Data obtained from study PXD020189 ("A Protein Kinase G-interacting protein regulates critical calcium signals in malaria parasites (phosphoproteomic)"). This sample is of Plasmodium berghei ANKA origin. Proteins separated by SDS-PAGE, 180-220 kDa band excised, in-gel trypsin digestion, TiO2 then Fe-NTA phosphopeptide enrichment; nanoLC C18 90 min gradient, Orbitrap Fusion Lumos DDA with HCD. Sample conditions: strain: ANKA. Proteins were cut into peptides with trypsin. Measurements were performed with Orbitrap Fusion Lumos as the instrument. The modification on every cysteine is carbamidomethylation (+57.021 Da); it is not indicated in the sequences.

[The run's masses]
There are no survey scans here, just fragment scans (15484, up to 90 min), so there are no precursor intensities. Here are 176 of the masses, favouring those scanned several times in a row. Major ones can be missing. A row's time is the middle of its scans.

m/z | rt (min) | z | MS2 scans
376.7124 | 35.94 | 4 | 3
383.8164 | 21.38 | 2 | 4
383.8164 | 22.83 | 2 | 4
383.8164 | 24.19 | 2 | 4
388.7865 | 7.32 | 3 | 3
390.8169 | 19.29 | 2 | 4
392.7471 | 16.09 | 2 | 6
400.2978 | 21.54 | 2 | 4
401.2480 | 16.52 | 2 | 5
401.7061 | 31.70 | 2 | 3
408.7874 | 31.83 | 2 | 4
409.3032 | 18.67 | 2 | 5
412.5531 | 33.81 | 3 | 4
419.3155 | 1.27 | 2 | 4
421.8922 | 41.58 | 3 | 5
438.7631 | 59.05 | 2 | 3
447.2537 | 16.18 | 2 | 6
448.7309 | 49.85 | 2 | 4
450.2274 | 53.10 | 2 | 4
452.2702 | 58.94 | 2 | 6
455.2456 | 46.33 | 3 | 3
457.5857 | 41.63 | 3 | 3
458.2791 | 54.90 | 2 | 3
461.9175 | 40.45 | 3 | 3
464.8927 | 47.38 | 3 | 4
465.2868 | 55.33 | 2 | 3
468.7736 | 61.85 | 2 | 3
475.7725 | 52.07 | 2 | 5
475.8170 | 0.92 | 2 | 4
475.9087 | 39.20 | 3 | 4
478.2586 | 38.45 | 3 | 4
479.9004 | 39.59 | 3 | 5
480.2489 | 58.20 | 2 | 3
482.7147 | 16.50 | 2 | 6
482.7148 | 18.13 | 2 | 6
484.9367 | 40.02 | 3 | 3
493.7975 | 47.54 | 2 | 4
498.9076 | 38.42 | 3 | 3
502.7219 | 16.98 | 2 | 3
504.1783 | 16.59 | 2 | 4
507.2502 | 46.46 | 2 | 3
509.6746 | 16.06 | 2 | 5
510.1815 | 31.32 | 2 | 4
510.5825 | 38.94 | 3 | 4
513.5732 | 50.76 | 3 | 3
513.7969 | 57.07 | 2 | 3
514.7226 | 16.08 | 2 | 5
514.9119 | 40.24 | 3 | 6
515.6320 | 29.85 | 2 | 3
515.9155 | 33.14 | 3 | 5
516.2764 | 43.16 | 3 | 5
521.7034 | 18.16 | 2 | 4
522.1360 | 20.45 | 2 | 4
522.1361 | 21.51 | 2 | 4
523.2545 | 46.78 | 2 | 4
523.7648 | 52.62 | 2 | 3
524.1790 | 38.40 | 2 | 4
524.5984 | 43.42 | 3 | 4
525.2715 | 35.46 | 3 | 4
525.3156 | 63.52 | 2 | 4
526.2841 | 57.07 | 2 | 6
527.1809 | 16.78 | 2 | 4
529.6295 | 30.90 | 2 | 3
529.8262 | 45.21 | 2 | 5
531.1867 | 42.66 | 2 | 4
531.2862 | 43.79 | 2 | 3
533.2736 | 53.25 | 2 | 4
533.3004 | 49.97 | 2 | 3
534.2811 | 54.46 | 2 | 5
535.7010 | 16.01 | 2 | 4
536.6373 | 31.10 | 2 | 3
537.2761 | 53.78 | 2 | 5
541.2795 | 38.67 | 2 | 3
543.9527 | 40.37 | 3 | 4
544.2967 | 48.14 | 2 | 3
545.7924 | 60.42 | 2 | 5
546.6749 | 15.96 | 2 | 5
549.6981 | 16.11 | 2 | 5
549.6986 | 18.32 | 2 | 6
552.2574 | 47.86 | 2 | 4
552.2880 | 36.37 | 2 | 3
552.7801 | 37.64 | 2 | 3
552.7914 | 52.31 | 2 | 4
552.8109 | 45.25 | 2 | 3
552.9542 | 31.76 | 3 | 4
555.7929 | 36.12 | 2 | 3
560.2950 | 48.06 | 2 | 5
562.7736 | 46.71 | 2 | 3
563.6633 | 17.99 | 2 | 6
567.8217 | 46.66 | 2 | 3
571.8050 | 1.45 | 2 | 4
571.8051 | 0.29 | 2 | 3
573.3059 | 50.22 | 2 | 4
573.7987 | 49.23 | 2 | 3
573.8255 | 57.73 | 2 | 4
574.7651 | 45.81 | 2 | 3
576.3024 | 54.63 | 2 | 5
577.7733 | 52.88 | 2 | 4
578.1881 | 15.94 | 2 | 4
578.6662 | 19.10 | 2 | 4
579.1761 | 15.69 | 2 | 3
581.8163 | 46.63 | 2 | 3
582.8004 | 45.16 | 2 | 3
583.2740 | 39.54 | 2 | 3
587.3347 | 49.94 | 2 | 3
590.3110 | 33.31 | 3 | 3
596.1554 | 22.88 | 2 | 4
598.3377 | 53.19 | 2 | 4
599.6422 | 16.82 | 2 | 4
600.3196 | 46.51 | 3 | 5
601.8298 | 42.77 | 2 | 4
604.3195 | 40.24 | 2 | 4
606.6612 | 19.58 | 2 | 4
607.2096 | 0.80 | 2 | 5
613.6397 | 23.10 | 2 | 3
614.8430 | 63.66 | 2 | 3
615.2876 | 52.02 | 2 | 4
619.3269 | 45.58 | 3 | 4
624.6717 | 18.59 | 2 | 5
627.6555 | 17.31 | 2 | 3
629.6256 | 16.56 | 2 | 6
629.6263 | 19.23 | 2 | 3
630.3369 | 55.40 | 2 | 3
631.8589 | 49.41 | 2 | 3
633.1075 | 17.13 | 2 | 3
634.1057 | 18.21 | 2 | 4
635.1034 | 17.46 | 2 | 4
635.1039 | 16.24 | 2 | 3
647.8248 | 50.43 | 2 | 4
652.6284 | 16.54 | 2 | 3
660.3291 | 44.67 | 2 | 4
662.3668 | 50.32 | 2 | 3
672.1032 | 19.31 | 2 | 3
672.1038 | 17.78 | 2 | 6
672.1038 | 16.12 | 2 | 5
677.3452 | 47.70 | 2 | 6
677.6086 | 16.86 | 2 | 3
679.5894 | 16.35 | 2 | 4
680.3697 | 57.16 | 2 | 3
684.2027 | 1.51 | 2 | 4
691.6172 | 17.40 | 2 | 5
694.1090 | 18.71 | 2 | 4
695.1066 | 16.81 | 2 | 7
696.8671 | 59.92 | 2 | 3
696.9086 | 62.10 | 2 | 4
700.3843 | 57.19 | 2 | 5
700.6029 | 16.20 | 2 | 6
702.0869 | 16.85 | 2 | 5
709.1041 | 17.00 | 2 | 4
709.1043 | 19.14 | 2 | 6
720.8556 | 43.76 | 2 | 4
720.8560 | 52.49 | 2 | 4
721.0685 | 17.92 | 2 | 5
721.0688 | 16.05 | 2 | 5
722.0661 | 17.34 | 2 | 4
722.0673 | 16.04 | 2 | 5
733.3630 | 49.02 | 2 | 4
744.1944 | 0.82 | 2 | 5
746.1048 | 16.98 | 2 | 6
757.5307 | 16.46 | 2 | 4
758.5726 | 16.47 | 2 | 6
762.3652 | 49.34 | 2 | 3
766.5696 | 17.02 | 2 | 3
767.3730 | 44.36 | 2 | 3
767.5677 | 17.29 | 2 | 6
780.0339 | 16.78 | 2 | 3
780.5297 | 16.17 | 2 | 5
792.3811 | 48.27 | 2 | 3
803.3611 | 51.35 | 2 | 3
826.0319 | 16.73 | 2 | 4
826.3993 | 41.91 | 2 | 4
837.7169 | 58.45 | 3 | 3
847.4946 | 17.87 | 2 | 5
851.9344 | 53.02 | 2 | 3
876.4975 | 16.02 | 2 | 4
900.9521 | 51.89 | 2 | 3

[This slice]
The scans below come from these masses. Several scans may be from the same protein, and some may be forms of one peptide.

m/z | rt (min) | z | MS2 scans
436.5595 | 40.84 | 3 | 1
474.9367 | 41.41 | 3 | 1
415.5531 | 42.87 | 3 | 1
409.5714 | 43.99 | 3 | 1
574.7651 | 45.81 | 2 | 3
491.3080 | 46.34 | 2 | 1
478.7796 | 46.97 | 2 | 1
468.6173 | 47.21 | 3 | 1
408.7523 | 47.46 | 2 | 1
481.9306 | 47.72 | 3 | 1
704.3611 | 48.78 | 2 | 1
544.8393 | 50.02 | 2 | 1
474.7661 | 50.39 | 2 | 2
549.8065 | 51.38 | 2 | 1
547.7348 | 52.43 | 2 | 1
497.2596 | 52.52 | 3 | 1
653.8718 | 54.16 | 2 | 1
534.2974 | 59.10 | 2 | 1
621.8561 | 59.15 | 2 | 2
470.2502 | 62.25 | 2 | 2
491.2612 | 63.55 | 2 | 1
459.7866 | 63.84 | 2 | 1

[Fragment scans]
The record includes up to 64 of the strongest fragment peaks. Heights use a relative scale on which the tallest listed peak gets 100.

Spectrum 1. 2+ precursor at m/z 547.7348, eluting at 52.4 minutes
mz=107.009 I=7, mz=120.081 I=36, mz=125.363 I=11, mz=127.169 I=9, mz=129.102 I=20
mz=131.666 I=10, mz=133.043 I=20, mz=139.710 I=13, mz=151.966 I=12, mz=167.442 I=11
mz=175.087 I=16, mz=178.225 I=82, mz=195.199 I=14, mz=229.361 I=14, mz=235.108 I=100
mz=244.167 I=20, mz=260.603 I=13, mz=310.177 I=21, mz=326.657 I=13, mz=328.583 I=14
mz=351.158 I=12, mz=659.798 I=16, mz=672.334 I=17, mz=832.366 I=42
Proposed peptide: DFCFNTYK
Chance of being right: 80%
Protein: diacylglycerol kinase (ATP) (PBANKA_0831200, A0A509AIW8), if the peptide is right
Peak assignments: 120.081 -> imm. F; 129.102 -> y1-18; 133.043 -> imm. C(cam); 235.108 -> a2; 310.177 -> y2; 672.334 -> y5; 832.366 -> y6

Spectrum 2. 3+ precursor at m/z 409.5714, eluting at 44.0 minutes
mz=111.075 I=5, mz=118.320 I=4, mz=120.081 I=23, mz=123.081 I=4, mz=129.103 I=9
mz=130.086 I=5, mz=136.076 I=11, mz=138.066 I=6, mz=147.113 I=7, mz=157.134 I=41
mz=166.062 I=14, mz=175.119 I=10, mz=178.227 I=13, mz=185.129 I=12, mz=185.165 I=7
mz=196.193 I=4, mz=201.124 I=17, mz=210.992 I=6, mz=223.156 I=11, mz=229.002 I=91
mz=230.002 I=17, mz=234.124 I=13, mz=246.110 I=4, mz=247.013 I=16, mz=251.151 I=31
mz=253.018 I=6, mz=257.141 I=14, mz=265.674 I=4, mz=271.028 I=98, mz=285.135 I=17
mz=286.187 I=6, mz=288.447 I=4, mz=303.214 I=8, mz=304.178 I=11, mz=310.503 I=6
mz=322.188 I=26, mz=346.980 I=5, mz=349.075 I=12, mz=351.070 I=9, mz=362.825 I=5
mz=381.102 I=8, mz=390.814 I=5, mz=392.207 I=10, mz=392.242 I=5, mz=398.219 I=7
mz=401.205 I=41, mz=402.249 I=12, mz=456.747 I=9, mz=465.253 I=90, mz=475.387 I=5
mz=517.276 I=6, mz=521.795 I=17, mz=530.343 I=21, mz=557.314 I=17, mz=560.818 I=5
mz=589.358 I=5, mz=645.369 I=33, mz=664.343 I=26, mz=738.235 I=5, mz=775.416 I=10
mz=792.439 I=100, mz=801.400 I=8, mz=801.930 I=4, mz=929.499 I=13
Proposed peptide: LALHFDNIRK
Chance of being right: 99%
Protein: diacylglycerol kinase (ATP) (PBANKA_0831200, A0A509AIW8)
Peak assignments: 120.081 -> imm. F; 129.103 -> y1-18; 130.086 -> y1-17; 147.113 -> y1; 157.134 -> a2; 185.129 -> b2; 265.674 -> y4^2+; 286.187 -> y2-17; 303.214 -> y2; 310.503 -> y7^3+; 322.188 -> internal ALH; 398.219 -> internal LHF; 465.253 -> y7^2+; 521.795 -> y8^2+; 530.343 -> y4; 557.314 -> y9^2+; 645.369 -> y5; 775.416 -> y6-17; 792.439 -> y6; 929.499 -> y7

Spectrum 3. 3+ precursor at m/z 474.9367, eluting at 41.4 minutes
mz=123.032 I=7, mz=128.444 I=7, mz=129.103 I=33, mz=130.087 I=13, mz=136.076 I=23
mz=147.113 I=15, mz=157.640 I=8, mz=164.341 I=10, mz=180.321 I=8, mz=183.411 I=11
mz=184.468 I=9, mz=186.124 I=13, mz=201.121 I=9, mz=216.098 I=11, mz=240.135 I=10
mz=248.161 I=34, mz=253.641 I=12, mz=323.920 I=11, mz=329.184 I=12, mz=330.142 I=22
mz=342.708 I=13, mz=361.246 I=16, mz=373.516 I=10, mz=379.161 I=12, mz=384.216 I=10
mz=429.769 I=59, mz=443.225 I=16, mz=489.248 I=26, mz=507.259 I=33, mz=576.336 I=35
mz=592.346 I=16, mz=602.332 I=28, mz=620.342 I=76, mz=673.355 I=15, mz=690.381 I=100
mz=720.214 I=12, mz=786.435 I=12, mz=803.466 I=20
Proposed peptide: KYQSLINSQITK
Chance of being right: 99%
Protein: diacylglycerol kinase (ATP) (PBANKA_0831200, A0A509AIW8)
Peak assignments: 129.103 -> y1-18; 130.087 -> y1-17; 136.076 -> imm. Y; 147.113 -> y1; 216.098 -> internal QS; 248.161 -> y2; 329.184 -> internal QSL; 330.142 -> internal NSQ; 361.246 -> y3; 379.161 -> internal YQS; 443.225 -> internal INSQ; 489.248 -> b4-18; 507.259 -> b4; 576.336 -> y5; 592.346 -> a5; 602.332 -> b5-18; 620.342 -> b5; 673.355 -> y6-17; 690.381 -> y6; 786.435 -> y7-17; 803.466 -> y7

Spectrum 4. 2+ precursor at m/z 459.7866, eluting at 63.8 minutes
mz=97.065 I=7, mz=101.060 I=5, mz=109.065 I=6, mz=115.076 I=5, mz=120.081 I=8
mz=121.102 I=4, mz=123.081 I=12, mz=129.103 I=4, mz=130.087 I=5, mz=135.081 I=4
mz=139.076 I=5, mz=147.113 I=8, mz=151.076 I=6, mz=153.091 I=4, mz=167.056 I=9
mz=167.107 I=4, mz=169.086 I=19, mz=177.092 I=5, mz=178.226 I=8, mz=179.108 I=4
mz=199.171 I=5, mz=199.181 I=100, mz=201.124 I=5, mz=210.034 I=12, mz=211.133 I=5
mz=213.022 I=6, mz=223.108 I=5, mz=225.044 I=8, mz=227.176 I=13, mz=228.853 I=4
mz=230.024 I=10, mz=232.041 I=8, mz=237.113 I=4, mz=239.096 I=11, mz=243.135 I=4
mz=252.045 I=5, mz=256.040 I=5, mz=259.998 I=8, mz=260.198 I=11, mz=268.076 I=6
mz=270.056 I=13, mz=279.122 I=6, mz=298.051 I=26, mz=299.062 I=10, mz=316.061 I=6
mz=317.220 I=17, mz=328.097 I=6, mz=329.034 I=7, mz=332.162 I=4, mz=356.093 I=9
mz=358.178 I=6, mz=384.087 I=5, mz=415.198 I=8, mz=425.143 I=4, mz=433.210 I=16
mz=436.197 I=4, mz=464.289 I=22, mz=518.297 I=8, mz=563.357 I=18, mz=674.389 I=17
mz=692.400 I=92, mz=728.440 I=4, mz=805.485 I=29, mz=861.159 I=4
Proposed peptide: LIEVFGIK
Chance of being right: 99%
Protein: diacylglycerol kinase (ATP) (PBANKA_0831200, A0A509AIW8)
Peak assignments: 120.081 -> imm. F; 129.103 -> y1-18; 130.087 -> y1-17; 147.113 -> y1; 199.181 -> a2; 227.176 -> b2; 243.135 -> internal IE; 260.198 -> y2; 317.220 -> y3; 433.210 -> internal EVFG; 464.289 -> y4; 563.357 -> y5; 674.389 -> y6-18; 692.400 -> y6; 805.485 -> y7

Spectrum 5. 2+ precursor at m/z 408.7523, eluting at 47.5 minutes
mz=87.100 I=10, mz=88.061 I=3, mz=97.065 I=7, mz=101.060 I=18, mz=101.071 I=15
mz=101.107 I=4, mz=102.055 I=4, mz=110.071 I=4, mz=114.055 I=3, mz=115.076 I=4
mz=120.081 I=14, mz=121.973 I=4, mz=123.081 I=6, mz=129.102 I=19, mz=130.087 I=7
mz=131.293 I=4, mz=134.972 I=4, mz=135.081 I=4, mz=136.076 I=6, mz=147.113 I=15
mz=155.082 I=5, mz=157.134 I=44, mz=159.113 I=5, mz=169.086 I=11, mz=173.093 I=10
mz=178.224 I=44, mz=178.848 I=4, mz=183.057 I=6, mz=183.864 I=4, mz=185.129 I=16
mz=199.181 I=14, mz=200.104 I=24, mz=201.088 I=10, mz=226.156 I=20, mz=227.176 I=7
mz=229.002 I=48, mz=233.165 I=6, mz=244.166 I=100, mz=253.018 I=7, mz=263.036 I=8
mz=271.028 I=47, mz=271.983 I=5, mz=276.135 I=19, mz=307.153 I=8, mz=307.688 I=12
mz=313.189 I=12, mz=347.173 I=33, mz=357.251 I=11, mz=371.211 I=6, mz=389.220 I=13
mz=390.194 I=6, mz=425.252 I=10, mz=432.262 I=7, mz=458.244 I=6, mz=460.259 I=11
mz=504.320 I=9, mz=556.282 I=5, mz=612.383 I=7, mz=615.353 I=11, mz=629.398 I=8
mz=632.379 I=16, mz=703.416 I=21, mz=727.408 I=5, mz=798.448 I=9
Proposed peptide: LAQFIPK
Chance of being right: 98%
Protein: Merozoite surface protein 1 (PBANKA_0831000, A0A509ALB2)
Peak assignments: 101.071 -> imm. Q; 101.107 -> imm. K; 120.081 -> imm. F; 129.102 -> y1-18; 130.087 -> y1-17; 147.113 -> y1; 157.134 -> a2; 185.129 -> b2; 226.156 -> y2-18; 244.166 -> y2; 313.189 -> b3; 347.173 -> internal AQF; 357.251 -> y3; 389.220 -> internal QFI; 432.262 -> a4; 460.259 -> b4; 504.320 -> y4; 615.353 -> y5-17; 632.379 -> y5; 703.416 -> y6

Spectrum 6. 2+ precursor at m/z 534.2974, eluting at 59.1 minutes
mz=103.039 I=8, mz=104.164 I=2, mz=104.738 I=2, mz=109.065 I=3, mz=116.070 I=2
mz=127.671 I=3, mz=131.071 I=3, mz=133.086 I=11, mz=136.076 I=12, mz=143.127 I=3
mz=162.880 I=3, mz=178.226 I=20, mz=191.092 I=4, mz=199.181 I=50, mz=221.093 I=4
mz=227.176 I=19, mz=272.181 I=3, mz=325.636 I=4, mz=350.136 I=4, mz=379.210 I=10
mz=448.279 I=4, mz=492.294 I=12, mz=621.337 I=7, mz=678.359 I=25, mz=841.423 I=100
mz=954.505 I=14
Proposed peptide: ILYGEIGFR
Chance of being right: 99%
Protein: diacylglycerol kinase (ATP) (PBANKA_0831200, A0A509AIW8)
Peak assignments: 136.076 -> imm. Y; 199.181 -> a2; 221.093 -> internal YG; 227.176 -> b2; 350.136 -> internal YGE; 379.210 -> y3; 492.294 -> y4; 621.337 -> y5; 678.359 -> y6; 841.423 -> y7; 954.505 -> y8

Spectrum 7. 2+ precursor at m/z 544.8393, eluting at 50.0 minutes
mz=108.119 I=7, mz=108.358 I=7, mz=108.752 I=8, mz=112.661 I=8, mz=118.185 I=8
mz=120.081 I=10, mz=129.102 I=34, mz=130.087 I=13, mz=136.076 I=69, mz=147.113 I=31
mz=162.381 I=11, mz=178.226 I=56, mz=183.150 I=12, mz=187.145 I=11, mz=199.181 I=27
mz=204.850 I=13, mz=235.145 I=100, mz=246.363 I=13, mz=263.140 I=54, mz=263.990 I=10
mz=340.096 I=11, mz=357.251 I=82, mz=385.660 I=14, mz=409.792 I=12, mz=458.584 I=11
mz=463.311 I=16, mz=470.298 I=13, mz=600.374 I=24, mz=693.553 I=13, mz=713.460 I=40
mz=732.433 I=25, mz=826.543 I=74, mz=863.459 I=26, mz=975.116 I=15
Proposed peptide: YVILKDPLK
Chance of being right: 99%
Protein: Eukaryotic translation initiation factor 3 subunit D (PBANKA_1206100, A0A509AN37)
Peak assignments: 129.102 -> y1-18; 130.087 -> y1-17; 136.076 -> imm. Y; 147.113 -> y1; 235.145 -> a2; 263.140 -> b2; 357.251 -> y3; 463.311 -> y8^2+; 470.298 -> internal ILKD; 600.374 -> y5; 713.460 -> y6; 732.433 -> b6; 826.543 -> y7

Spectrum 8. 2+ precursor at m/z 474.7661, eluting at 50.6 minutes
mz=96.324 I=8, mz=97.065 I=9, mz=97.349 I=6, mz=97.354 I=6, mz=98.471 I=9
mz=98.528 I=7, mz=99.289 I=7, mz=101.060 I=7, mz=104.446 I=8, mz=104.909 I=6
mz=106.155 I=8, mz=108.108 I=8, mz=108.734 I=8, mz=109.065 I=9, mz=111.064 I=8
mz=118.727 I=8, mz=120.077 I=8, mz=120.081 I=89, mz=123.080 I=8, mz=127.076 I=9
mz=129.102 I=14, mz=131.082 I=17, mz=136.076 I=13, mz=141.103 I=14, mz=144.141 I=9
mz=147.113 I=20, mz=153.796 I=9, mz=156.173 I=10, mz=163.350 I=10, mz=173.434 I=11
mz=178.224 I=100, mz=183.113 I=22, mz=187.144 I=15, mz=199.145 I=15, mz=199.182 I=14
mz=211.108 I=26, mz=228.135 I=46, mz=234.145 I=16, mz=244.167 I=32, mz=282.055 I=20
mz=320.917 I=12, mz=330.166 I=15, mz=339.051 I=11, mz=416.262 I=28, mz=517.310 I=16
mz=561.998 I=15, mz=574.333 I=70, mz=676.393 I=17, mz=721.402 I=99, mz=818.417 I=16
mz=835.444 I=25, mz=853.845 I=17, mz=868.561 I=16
Proposed peptide: LNFGTAGLR
Chance of being right: 95%
Protein: Phosphoglucomutase, putative (PBANKA_1210900, A0A509ATT9)
Peak assignments: 120.081 -> imm. F; 211.108 -> b2-17; 228.135 -> b2; 416.262 -> y4; 517.310 -> y5; 574.333 -> y6; 721.402 -> y7; 818.417 -> y8-17; 835.444 -> y8

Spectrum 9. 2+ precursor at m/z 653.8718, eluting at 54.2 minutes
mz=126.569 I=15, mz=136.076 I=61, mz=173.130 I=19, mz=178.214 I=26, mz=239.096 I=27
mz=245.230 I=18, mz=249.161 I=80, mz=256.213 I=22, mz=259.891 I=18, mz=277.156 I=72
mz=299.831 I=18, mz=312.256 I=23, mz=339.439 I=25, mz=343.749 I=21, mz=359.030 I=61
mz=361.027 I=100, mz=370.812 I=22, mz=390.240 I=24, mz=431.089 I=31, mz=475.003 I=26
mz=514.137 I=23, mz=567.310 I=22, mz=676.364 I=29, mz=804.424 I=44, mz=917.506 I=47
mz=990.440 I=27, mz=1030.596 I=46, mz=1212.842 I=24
Proposed peptide: YLLLQNSTINK
Chance of being right: 90%
Protein: Merozoite surface protein 1 (PBANKA_0831000, A0A509ALB2)
Peak assignments: 136.076 -> imm. Y; 249.161 -> a2; 277.156 -> b2; 390.240 -> b3; 676.364 -> y6; 804.424 -> y7; 917.506 -> y8; 1030.596 -> y9

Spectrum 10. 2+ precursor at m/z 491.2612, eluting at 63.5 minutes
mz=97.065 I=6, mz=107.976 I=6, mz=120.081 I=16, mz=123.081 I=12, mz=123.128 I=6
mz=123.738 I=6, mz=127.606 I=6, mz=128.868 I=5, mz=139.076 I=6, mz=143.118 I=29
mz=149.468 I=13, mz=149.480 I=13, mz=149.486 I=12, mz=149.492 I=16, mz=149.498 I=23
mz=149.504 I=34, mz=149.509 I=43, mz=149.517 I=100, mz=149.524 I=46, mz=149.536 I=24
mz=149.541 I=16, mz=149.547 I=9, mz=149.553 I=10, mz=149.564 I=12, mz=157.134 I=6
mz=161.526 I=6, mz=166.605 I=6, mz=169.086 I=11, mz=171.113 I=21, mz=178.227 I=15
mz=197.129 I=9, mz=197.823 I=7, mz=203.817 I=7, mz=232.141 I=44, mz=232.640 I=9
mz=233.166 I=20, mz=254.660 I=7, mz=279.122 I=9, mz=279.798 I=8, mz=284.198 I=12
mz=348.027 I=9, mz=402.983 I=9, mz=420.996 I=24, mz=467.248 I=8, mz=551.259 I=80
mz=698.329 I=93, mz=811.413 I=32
Proposed peptide: GIIFGFDGR
Chance of being right: 99%
Protein: Phosphoglucomutase, putative (PBANKA_1210900, A0A509ATT9)
Peak assignments: 120.081 -> imm. F; 143.118 -> a2; 171.113 -> b2; 232.141 -> y2; 284.198 -> b3; 551.259 -> y5; 698.329 -> y6; 811.413 -> y7

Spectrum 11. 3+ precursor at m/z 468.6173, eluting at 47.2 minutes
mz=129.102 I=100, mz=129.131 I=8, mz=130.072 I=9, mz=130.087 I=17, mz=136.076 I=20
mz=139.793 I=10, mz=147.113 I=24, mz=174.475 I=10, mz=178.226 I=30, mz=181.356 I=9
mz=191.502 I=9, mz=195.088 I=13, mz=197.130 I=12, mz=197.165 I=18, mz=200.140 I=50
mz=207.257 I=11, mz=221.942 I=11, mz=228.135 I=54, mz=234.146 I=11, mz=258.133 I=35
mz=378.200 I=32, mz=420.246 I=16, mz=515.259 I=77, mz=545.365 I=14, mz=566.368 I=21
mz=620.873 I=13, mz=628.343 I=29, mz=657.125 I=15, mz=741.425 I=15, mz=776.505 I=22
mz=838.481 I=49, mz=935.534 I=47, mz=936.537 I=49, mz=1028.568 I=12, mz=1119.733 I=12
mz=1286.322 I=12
Proposed peptide: KINLPPLIHGSSK
Chance of being right: 99%
Protein: Eukaryotic translation initiation factor 3 subunit D (PBANKA_1206100, A0A509AN37)
Peak assignments: 129.102 -> y1-18; 130.087 -> y1-17; 147.113 -> y1; 195.088 -> internal HG; 200.140 -> internal IN-28; 228.135 -> internal IN; 234.146 -> y2; 258.133 -> y5^2+; 378.200 -> y4; 515.259 -> y5; 566.368 -> b5; 628.343 -> y6; 741.425 -> y7; 776.505 -> b7; 838.481 -> y8; 935.534 -> y9; 936.537 -> y9 isotope

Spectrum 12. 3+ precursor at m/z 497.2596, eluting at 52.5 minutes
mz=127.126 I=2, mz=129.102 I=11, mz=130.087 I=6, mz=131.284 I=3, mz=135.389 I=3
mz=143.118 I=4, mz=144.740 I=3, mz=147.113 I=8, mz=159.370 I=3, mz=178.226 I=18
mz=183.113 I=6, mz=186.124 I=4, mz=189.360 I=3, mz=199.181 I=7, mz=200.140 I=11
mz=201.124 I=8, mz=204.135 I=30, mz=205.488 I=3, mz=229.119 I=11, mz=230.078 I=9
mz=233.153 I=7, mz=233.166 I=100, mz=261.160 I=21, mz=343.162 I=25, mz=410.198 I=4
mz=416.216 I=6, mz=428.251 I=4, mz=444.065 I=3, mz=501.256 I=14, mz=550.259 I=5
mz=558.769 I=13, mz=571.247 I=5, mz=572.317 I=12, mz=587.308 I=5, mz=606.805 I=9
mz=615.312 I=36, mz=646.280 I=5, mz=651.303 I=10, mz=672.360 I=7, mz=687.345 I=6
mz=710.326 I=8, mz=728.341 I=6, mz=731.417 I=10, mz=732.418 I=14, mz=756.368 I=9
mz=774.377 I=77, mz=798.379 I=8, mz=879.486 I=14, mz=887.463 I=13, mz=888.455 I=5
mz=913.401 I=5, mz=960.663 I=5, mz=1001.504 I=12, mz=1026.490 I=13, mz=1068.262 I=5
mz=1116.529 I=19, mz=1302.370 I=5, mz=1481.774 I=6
Proposed peptide: FILDNISDRPDGK
Chance of being right: 99%
Protein: Eukaryotic translation initiation factor 3 subunit D (PBANKA_1206100, A0A509AN37)
Peak assignments: 129.102 -> y1-18; 130.087 -> y1-17; 147.113 -> y1; 183.113 -> internal IS-18; 186.124 -> y2-18; 201.124 -> internal IS; 204.135 -> y2; 229.119 -> internal LD; 230.078 -> internal DN; 233.166 -> a2; 261.160 -> b2; 343.162 -> internal LDN; 416.216 -> y4; 501.256 -> y9^2+; 550.259 -> y10-17^2+; 558.769 -> y10^2+; 572.317 -> y5; 615.312 -> y11^2+; 687.345 -> y6; 756.368 -> y7-18; 774.377 -> y7; 887.463 -> y8; 1001.504 -> y9; 1116.529 -> y10

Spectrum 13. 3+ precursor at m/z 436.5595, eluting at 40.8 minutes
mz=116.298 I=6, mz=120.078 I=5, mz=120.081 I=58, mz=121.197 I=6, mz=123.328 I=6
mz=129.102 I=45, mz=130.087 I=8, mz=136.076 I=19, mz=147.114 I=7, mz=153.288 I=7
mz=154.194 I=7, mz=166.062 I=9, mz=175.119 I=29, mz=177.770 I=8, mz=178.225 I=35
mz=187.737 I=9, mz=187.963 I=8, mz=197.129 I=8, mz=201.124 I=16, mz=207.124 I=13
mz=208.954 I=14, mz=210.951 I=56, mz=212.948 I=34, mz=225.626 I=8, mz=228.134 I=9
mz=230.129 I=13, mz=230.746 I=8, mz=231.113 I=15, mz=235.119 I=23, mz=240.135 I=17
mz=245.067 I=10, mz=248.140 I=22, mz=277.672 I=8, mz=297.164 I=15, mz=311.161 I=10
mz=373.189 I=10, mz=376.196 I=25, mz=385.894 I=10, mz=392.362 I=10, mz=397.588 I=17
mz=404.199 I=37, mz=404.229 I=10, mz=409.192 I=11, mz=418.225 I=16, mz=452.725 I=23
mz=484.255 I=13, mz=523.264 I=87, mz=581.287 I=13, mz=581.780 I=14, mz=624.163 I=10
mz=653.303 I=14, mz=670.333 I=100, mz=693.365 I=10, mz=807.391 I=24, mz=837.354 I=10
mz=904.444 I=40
Proposed peptide: KQFPHFFNSR
Chance of being right: 99%
Protein: diacylglycerol kinase (ATP) (PBANKA_0831200, A0A509AIW8)
Peak assignments: 120.078 -> b2-18^2+; 120.081 -> imm. F; 175.119 -> y1; 207.124 -> internal PH-28; 235.119 -> internal PH; 240.135 -> b2-17; 311.161 -> b5-17^2+; 373.189 -> internal QFP; 376.196 -> y3; 404.199 -> y6^2+; 404.229 -> b3; 452.725 -> y7^2+; 484.255 -> b4-17; 523.264 -> y4; 581.287 -> y9-18^2+; 581.780 -> y9-17^2+; 653.303 -> y5-17; 670.333 -> y5; 807.391 -> y6; 904.444 -> y7

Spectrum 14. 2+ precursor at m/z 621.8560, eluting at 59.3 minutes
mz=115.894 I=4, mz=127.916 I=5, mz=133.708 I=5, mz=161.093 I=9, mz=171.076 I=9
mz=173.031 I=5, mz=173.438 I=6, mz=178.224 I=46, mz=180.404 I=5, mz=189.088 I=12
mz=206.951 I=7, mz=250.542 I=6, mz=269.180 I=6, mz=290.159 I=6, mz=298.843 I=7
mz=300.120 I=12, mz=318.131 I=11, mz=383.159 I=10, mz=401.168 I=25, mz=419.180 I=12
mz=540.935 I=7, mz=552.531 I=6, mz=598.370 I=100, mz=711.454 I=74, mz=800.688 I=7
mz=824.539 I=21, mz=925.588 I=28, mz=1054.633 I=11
Proposed peptide: TSETIIPLNVR
Chance of being right: 99%
Protein: Merozoite surface protein 1 (PBANKA_0831000, A0A509ALB2)
Peak assignments: 161.093 -> a2; 171.076 -> b2-18; 189.088 -> b2; 300.120 -> b3-18; 318.131 -> b3; 401.168 -> b4-18; 419.180 -> b4; 598.370 -> y5; 711.454 -> y6; 824.539 -> y7; 925.588 -> y8; 1054.633 -> y9

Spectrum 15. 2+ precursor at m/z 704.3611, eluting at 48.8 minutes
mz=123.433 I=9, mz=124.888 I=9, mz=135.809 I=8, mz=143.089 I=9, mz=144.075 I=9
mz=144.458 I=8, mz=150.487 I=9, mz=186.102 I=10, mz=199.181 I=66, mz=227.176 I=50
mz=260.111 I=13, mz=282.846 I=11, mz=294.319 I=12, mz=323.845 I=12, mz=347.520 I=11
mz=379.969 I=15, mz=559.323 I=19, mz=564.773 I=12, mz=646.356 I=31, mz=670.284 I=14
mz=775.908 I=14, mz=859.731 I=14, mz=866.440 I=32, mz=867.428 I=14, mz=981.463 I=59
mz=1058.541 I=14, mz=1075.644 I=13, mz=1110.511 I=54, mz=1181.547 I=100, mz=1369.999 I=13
Proposed peptide: ILAEDGYSGVEVR
Chance of being right: 99%
Protein: 40S ribosomal protein S3 (PBANKA_1329300, A0A509AQ19)
Peak assignments: 199.181 -> a2; 227.176 -> b2; 559.323 -> y5; 646.356 -> y6; 866.440 -> y8; 981.463 -> y9; 1110.511 -> y10; 1181.547 -> y11

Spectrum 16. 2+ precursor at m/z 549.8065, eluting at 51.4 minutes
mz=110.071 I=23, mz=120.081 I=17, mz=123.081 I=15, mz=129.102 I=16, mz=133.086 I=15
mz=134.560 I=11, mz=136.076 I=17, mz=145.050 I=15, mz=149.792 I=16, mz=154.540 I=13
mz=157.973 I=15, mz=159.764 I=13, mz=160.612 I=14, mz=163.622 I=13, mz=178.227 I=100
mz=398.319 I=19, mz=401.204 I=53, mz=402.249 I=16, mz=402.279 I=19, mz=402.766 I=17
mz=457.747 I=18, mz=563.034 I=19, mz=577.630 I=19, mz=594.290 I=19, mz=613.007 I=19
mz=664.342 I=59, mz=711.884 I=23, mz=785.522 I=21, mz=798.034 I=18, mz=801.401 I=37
Relative to scan 2, this peptide measures about 128.09 Da lighter. Shifted by that mass, divided by the ion's charge: scan 2's y4 to 402.249 (y3 here), y6 to 664.342 (y5 here), y7 to 801.401 (y6 here), y7^2+ to 401.204 (y6^2+ here), y8^2+ to 457.747 (y7^2+ here).
Proposed peptide: LALHFDNIR
Chance of being right: 90%
Protein: diacylglycerol kinase (ATP) (PBANKA_0831200, A0A509AIW8)
Peak assignments: 110.071 -> imm. H; 120.081 -> imm. F; 401.204 -> y6^2+; 402.249 -> y3; 457.747 -> y7^2+; 664.342 -> y5; 801.401 -> y6

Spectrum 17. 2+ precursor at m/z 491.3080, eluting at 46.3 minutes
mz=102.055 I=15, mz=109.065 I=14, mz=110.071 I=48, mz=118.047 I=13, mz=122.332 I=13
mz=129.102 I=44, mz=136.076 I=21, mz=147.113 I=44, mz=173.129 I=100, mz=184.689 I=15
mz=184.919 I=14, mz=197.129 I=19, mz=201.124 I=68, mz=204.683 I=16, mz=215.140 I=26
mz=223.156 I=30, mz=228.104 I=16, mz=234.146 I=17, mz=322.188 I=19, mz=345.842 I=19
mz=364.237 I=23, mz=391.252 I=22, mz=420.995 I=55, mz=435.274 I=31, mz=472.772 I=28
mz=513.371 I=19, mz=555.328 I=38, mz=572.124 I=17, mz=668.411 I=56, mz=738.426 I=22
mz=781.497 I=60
Proposed peptide: SLILHALSK
Chance of being right: 99%
Protein: Uncharacterized protein (PBANKA_0801700, A0A509AN73)
Peak assignments: 110.071 -> imm. H; 129.102 -> y1-18; 147.113 -> y1; 173.129 -> a2; 201.124 -> b2; 234.146 -> y2; 322.188 -> internal LHA; 364.237 -> internal ILH; 391.252 -> y7^2+; 435.274 -> internal ILHA; 555.328 -> y5; 668.411 -> y6; 781.497 -> y7

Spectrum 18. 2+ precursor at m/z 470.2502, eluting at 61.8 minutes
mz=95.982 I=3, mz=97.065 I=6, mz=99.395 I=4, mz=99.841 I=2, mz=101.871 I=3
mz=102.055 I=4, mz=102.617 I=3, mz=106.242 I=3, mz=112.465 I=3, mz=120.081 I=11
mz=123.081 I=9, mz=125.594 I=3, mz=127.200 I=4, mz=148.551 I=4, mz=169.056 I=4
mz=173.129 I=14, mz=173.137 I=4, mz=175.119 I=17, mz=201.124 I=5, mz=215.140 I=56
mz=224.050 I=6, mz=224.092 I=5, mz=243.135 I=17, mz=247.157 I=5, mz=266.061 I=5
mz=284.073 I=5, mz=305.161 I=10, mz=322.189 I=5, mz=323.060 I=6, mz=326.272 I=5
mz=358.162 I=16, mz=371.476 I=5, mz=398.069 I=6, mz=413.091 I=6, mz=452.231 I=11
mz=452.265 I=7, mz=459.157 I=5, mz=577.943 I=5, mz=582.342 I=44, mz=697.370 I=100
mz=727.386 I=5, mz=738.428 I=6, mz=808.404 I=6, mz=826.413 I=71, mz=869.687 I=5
Proposed peptide: IEDIFFR
Chance of being right: 99%
Protein: Eukaryotic translation initiation factor 3 subunit D (PBANKA_1206100, A0A509AN37)
Peak assignments: 102.055 -> imm. E; 120.081 -> imm. F; 175.119 -> y1; 215.140 -> a2; 243.135 -> b2; 305.161 -> y2-17; 322.189 -> y2; 358.162 -> b3; 452.231 -> y3-17; 582.342 -> y4; 697.370 -> y5; 808.404 -> y6-18; 826.413 -> y6

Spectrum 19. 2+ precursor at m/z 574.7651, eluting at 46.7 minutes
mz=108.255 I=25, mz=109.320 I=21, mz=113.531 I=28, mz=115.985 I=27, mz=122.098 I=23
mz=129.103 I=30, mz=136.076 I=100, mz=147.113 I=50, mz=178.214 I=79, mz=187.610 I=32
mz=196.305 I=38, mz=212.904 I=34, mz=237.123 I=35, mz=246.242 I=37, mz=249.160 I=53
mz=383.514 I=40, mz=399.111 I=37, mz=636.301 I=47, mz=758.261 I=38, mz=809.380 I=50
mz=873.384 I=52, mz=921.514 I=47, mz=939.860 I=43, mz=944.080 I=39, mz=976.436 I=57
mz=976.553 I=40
Proposed peptide: none found

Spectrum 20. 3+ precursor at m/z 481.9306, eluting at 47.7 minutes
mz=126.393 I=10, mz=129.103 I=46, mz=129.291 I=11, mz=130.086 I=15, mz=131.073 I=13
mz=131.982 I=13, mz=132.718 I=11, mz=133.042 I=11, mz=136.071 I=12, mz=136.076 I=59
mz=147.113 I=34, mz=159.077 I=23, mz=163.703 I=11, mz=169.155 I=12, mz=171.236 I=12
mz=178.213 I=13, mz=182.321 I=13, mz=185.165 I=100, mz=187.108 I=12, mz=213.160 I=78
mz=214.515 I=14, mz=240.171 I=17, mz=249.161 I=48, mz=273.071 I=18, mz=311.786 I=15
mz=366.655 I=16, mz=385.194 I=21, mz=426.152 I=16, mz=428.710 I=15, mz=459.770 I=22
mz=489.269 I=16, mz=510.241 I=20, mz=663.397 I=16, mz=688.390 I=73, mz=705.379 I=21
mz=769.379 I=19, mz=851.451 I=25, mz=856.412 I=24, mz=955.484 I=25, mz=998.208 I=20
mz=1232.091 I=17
Proposed peptide: LVIVYSPM[Oxidation]HGVGR
Chance of being right: 90%
Protein: Phosphoglucomutase, putative (PBANKA_1210900, A0A509ATT9)
Peak assignments: 136.076 -> imm. Y; 185.165 -> a2; 213.160 -> b2; 385.194 -> y7^2+; 428.710 -> y8^2+; 510.241 -> y9^2+; 705.379 -> y7-64; 769.379 -> y7; 856.412 -> y8

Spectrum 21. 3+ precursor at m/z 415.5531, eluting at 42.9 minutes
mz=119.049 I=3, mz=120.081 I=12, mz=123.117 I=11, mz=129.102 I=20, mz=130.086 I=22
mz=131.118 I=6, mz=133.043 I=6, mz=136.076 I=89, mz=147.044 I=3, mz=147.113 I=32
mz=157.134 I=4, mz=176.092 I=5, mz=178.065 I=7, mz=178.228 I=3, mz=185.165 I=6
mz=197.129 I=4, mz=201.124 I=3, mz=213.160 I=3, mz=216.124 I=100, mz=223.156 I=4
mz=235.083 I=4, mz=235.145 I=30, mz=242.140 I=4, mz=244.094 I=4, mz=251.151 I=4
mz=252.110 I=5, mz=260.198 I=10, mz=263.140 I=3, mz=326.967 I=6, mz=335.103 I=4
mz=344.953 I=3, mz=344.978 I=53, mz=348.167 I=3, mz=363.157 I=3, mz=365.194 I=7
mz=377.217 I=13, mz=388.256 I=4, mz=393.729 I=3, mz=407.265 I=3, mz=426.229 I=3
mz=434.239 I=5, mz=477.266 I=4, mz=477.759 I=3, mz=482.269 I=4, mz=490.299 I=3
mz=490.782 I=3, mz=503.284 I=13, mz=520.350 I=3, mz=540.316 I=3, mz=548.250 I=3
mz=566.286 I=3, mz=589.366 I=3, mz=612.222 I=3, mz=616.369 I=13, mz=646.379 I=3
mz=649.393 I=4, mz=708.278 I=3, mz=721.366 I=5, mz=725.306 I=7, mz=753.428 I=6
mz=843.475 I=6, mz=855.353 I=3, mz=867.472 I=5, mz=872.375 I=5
Proposed peptide: LCQGHELFIK
Chance of being right: 99%
Protein: diacylglycerol kinase (ATP) (PBANKA_0831200, A0A509AIW8)
Peak assignments: 120.081 -> imm. F; 129.102 -> y1-18; 130.086 -> y1-17; 133.043 -> imm. C(cam); 147.113 -> y1; 260.198 -> y2; 363.157 -> b6^2+; 393.729 -> y6^2+; 407.265 -> y3; 477.266 -> y8-18^2+; 477.759 -> y8-17^2+; 520.350 -> y4; 566.286 -> y9^2+; 649.393 -> y5; 708.278 -> b6-17; 725.306 -> b6; 843.475 -> y7

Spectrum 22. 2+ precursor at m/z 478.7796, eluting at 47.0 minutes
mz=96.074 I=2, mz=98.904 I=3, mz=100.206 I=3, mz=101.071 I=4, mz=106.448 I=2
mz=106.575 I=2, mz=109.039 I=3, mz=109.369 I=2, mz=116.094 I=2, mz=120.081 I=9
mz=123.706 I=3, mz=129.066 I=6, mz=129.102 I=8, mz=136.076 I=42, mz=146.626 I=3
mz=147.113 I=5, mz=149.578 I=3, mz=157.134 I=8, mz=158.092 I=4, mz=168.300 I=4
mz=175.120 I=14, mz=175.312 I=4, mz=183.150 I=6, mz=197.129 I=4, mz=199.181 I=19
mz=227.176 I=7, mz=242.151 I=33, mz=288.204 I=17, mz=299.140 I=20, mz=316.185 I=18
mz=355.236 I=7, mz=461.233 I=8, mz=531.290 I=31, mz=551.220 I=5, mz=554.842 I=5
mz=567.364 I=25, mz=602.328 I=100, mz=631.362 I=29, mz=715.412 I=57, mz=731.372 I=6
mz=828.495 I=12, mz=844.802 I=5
Proposed peptide: GALLANEIR
Chance of being right: 99%
Protein: Eukaryotic translation initiation factor 3 subunit D (PBANKA_1206100, A0A509AN37)
Peak assignments: 101.071 -> a2; 129.066 -> b2; 158.092 -> y1-17; 175.120 -> y1; 199.181 -> internal LL-28; 227.176 -> internal LL; 242.151 -> b3; 288.204 -> y2; 355.236 -> b4; 531.290 -> y4; 602.328 -> y5; 715.412 -> y6; 828.495 -> y7

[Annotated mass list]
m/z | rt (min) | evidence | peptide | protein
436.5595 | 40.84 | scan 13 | KQFPHFFNSR | diacylglycerol kinase (ATP) (A0A509AIW8)
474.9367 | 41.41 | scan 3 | KYQSLINSQITK | diacylglycerol kinase (ATP) (A0A509AIW8)
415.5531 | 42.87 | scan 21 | LCQGHELFIK | diacylglycerol kinase (ATP) (A0A509AIW8)
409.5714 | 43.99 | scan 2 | LALHFDNIRK | diacylglycerol kinase (ATP) (A0A509AIW8)
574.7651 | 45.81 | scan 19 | not assigned | -
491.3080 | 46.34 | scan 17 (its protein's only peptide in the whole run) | SLILHALSK | Uncharacterized protein (A0A509AN73) (rests on one peptide)
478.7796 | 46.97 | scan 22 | GALLANEIR | Eukaryotic translation initiation factor 3 subunit D (A0A509AN37)
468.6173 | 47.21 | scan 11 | KINLPPLIHGSSK | Eukaryotic translation initiation factor 3 subunit D (A0A509AN37)
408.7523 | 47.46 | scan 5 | LAQFIPK | Merozoite surface protein 1 (A0A509ALB2)
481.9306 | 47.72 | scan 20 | LVIVYSPM[Oxidation]HGVGR | Phosphoglucomutase, putative (A0A509ATT9)
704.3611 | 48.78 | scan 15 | ILAEDGYSGVEVR | 40S ribosomal protein S3 (A0A509AQ19)
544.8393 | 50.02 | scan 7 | YVILKDPLK | Eukaryotic translation initiation factor 3 subunit D (A0A509AN37)
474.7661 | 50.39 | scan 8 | LNFGTAGLR | Phosphoglucomutase, putative (A0A509ATT9)
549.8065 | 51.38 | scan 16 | LALHFDNIR | diacylglycerol kinase (ATP) (A0A509AIW8)
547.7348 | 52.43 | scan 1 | DFCFNTYK (uncertain) | diacylglycerol kinase (ATP) (A0A509AIW8), if the peptide is right
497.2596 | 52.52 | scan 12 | FILDNISDRPDGK | Eukaryotic translation initiation factor 3 subunit D (A0A509AN37)
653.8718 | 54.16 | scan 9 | YLLLQNSTINK | Merozoite surface protein 1 (A0A509ALB2)
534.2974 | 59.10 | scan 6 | ILYGEIGFR | diacylglycerol kinase (ATP) (A0A509AIW8)
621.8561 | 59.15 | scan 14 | TSETIIPLNVR | Merozoite surface protein 1 (A0A509ALB2)
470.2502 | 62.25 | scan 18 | IEDIFFR | Eukaryotic translation initiation factor 3 subunit D (A0A509AN37)
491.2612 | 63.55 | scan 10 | GIIFGFDGR | Phosphoglucomutase, putative (A0A509ATT9)
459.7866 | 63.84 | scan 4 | LIEVFGIK | diacylglycerol kinase (ATP) (A0A509AIW8)

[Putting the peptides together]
- Scans 2, 3, 4, 6, 13, 16 and 21: 7 peptides of diacylglycerol kinase (ATP) (PBANKA_0831200, A0A509AIW8). These scans cover residues 339-350, 962-980, 985-993, 1193-1200 and 1218-1227 of its 1272 residues. Scan 1 may belong here too.
- Scans 5, 9 and 14: 3 peptides of Merozoite surface protein 1 (PBANKA_0831000, A0A509ALB2). These scans cover residues 436-446, 707-713 and 853-863 of its 1791 residues.
- Scans 7, 11, 12, 18 and 22: 5 peptides of Eukaryotic translation initiation factor 3 subunit D (PBANKA_1206100, A0A509AN37). These scans cover residues 186-192, 369-381, 429-437 and 504-525 of its 537 residues.
- Scans 8, 10 and 20: 3 peptides of Phosphoglucomutase, putative (PBANKA_1210900, A0A509ATT9). These scans cover residues 49-57, 96-104 and 243-255 of its 593 residues.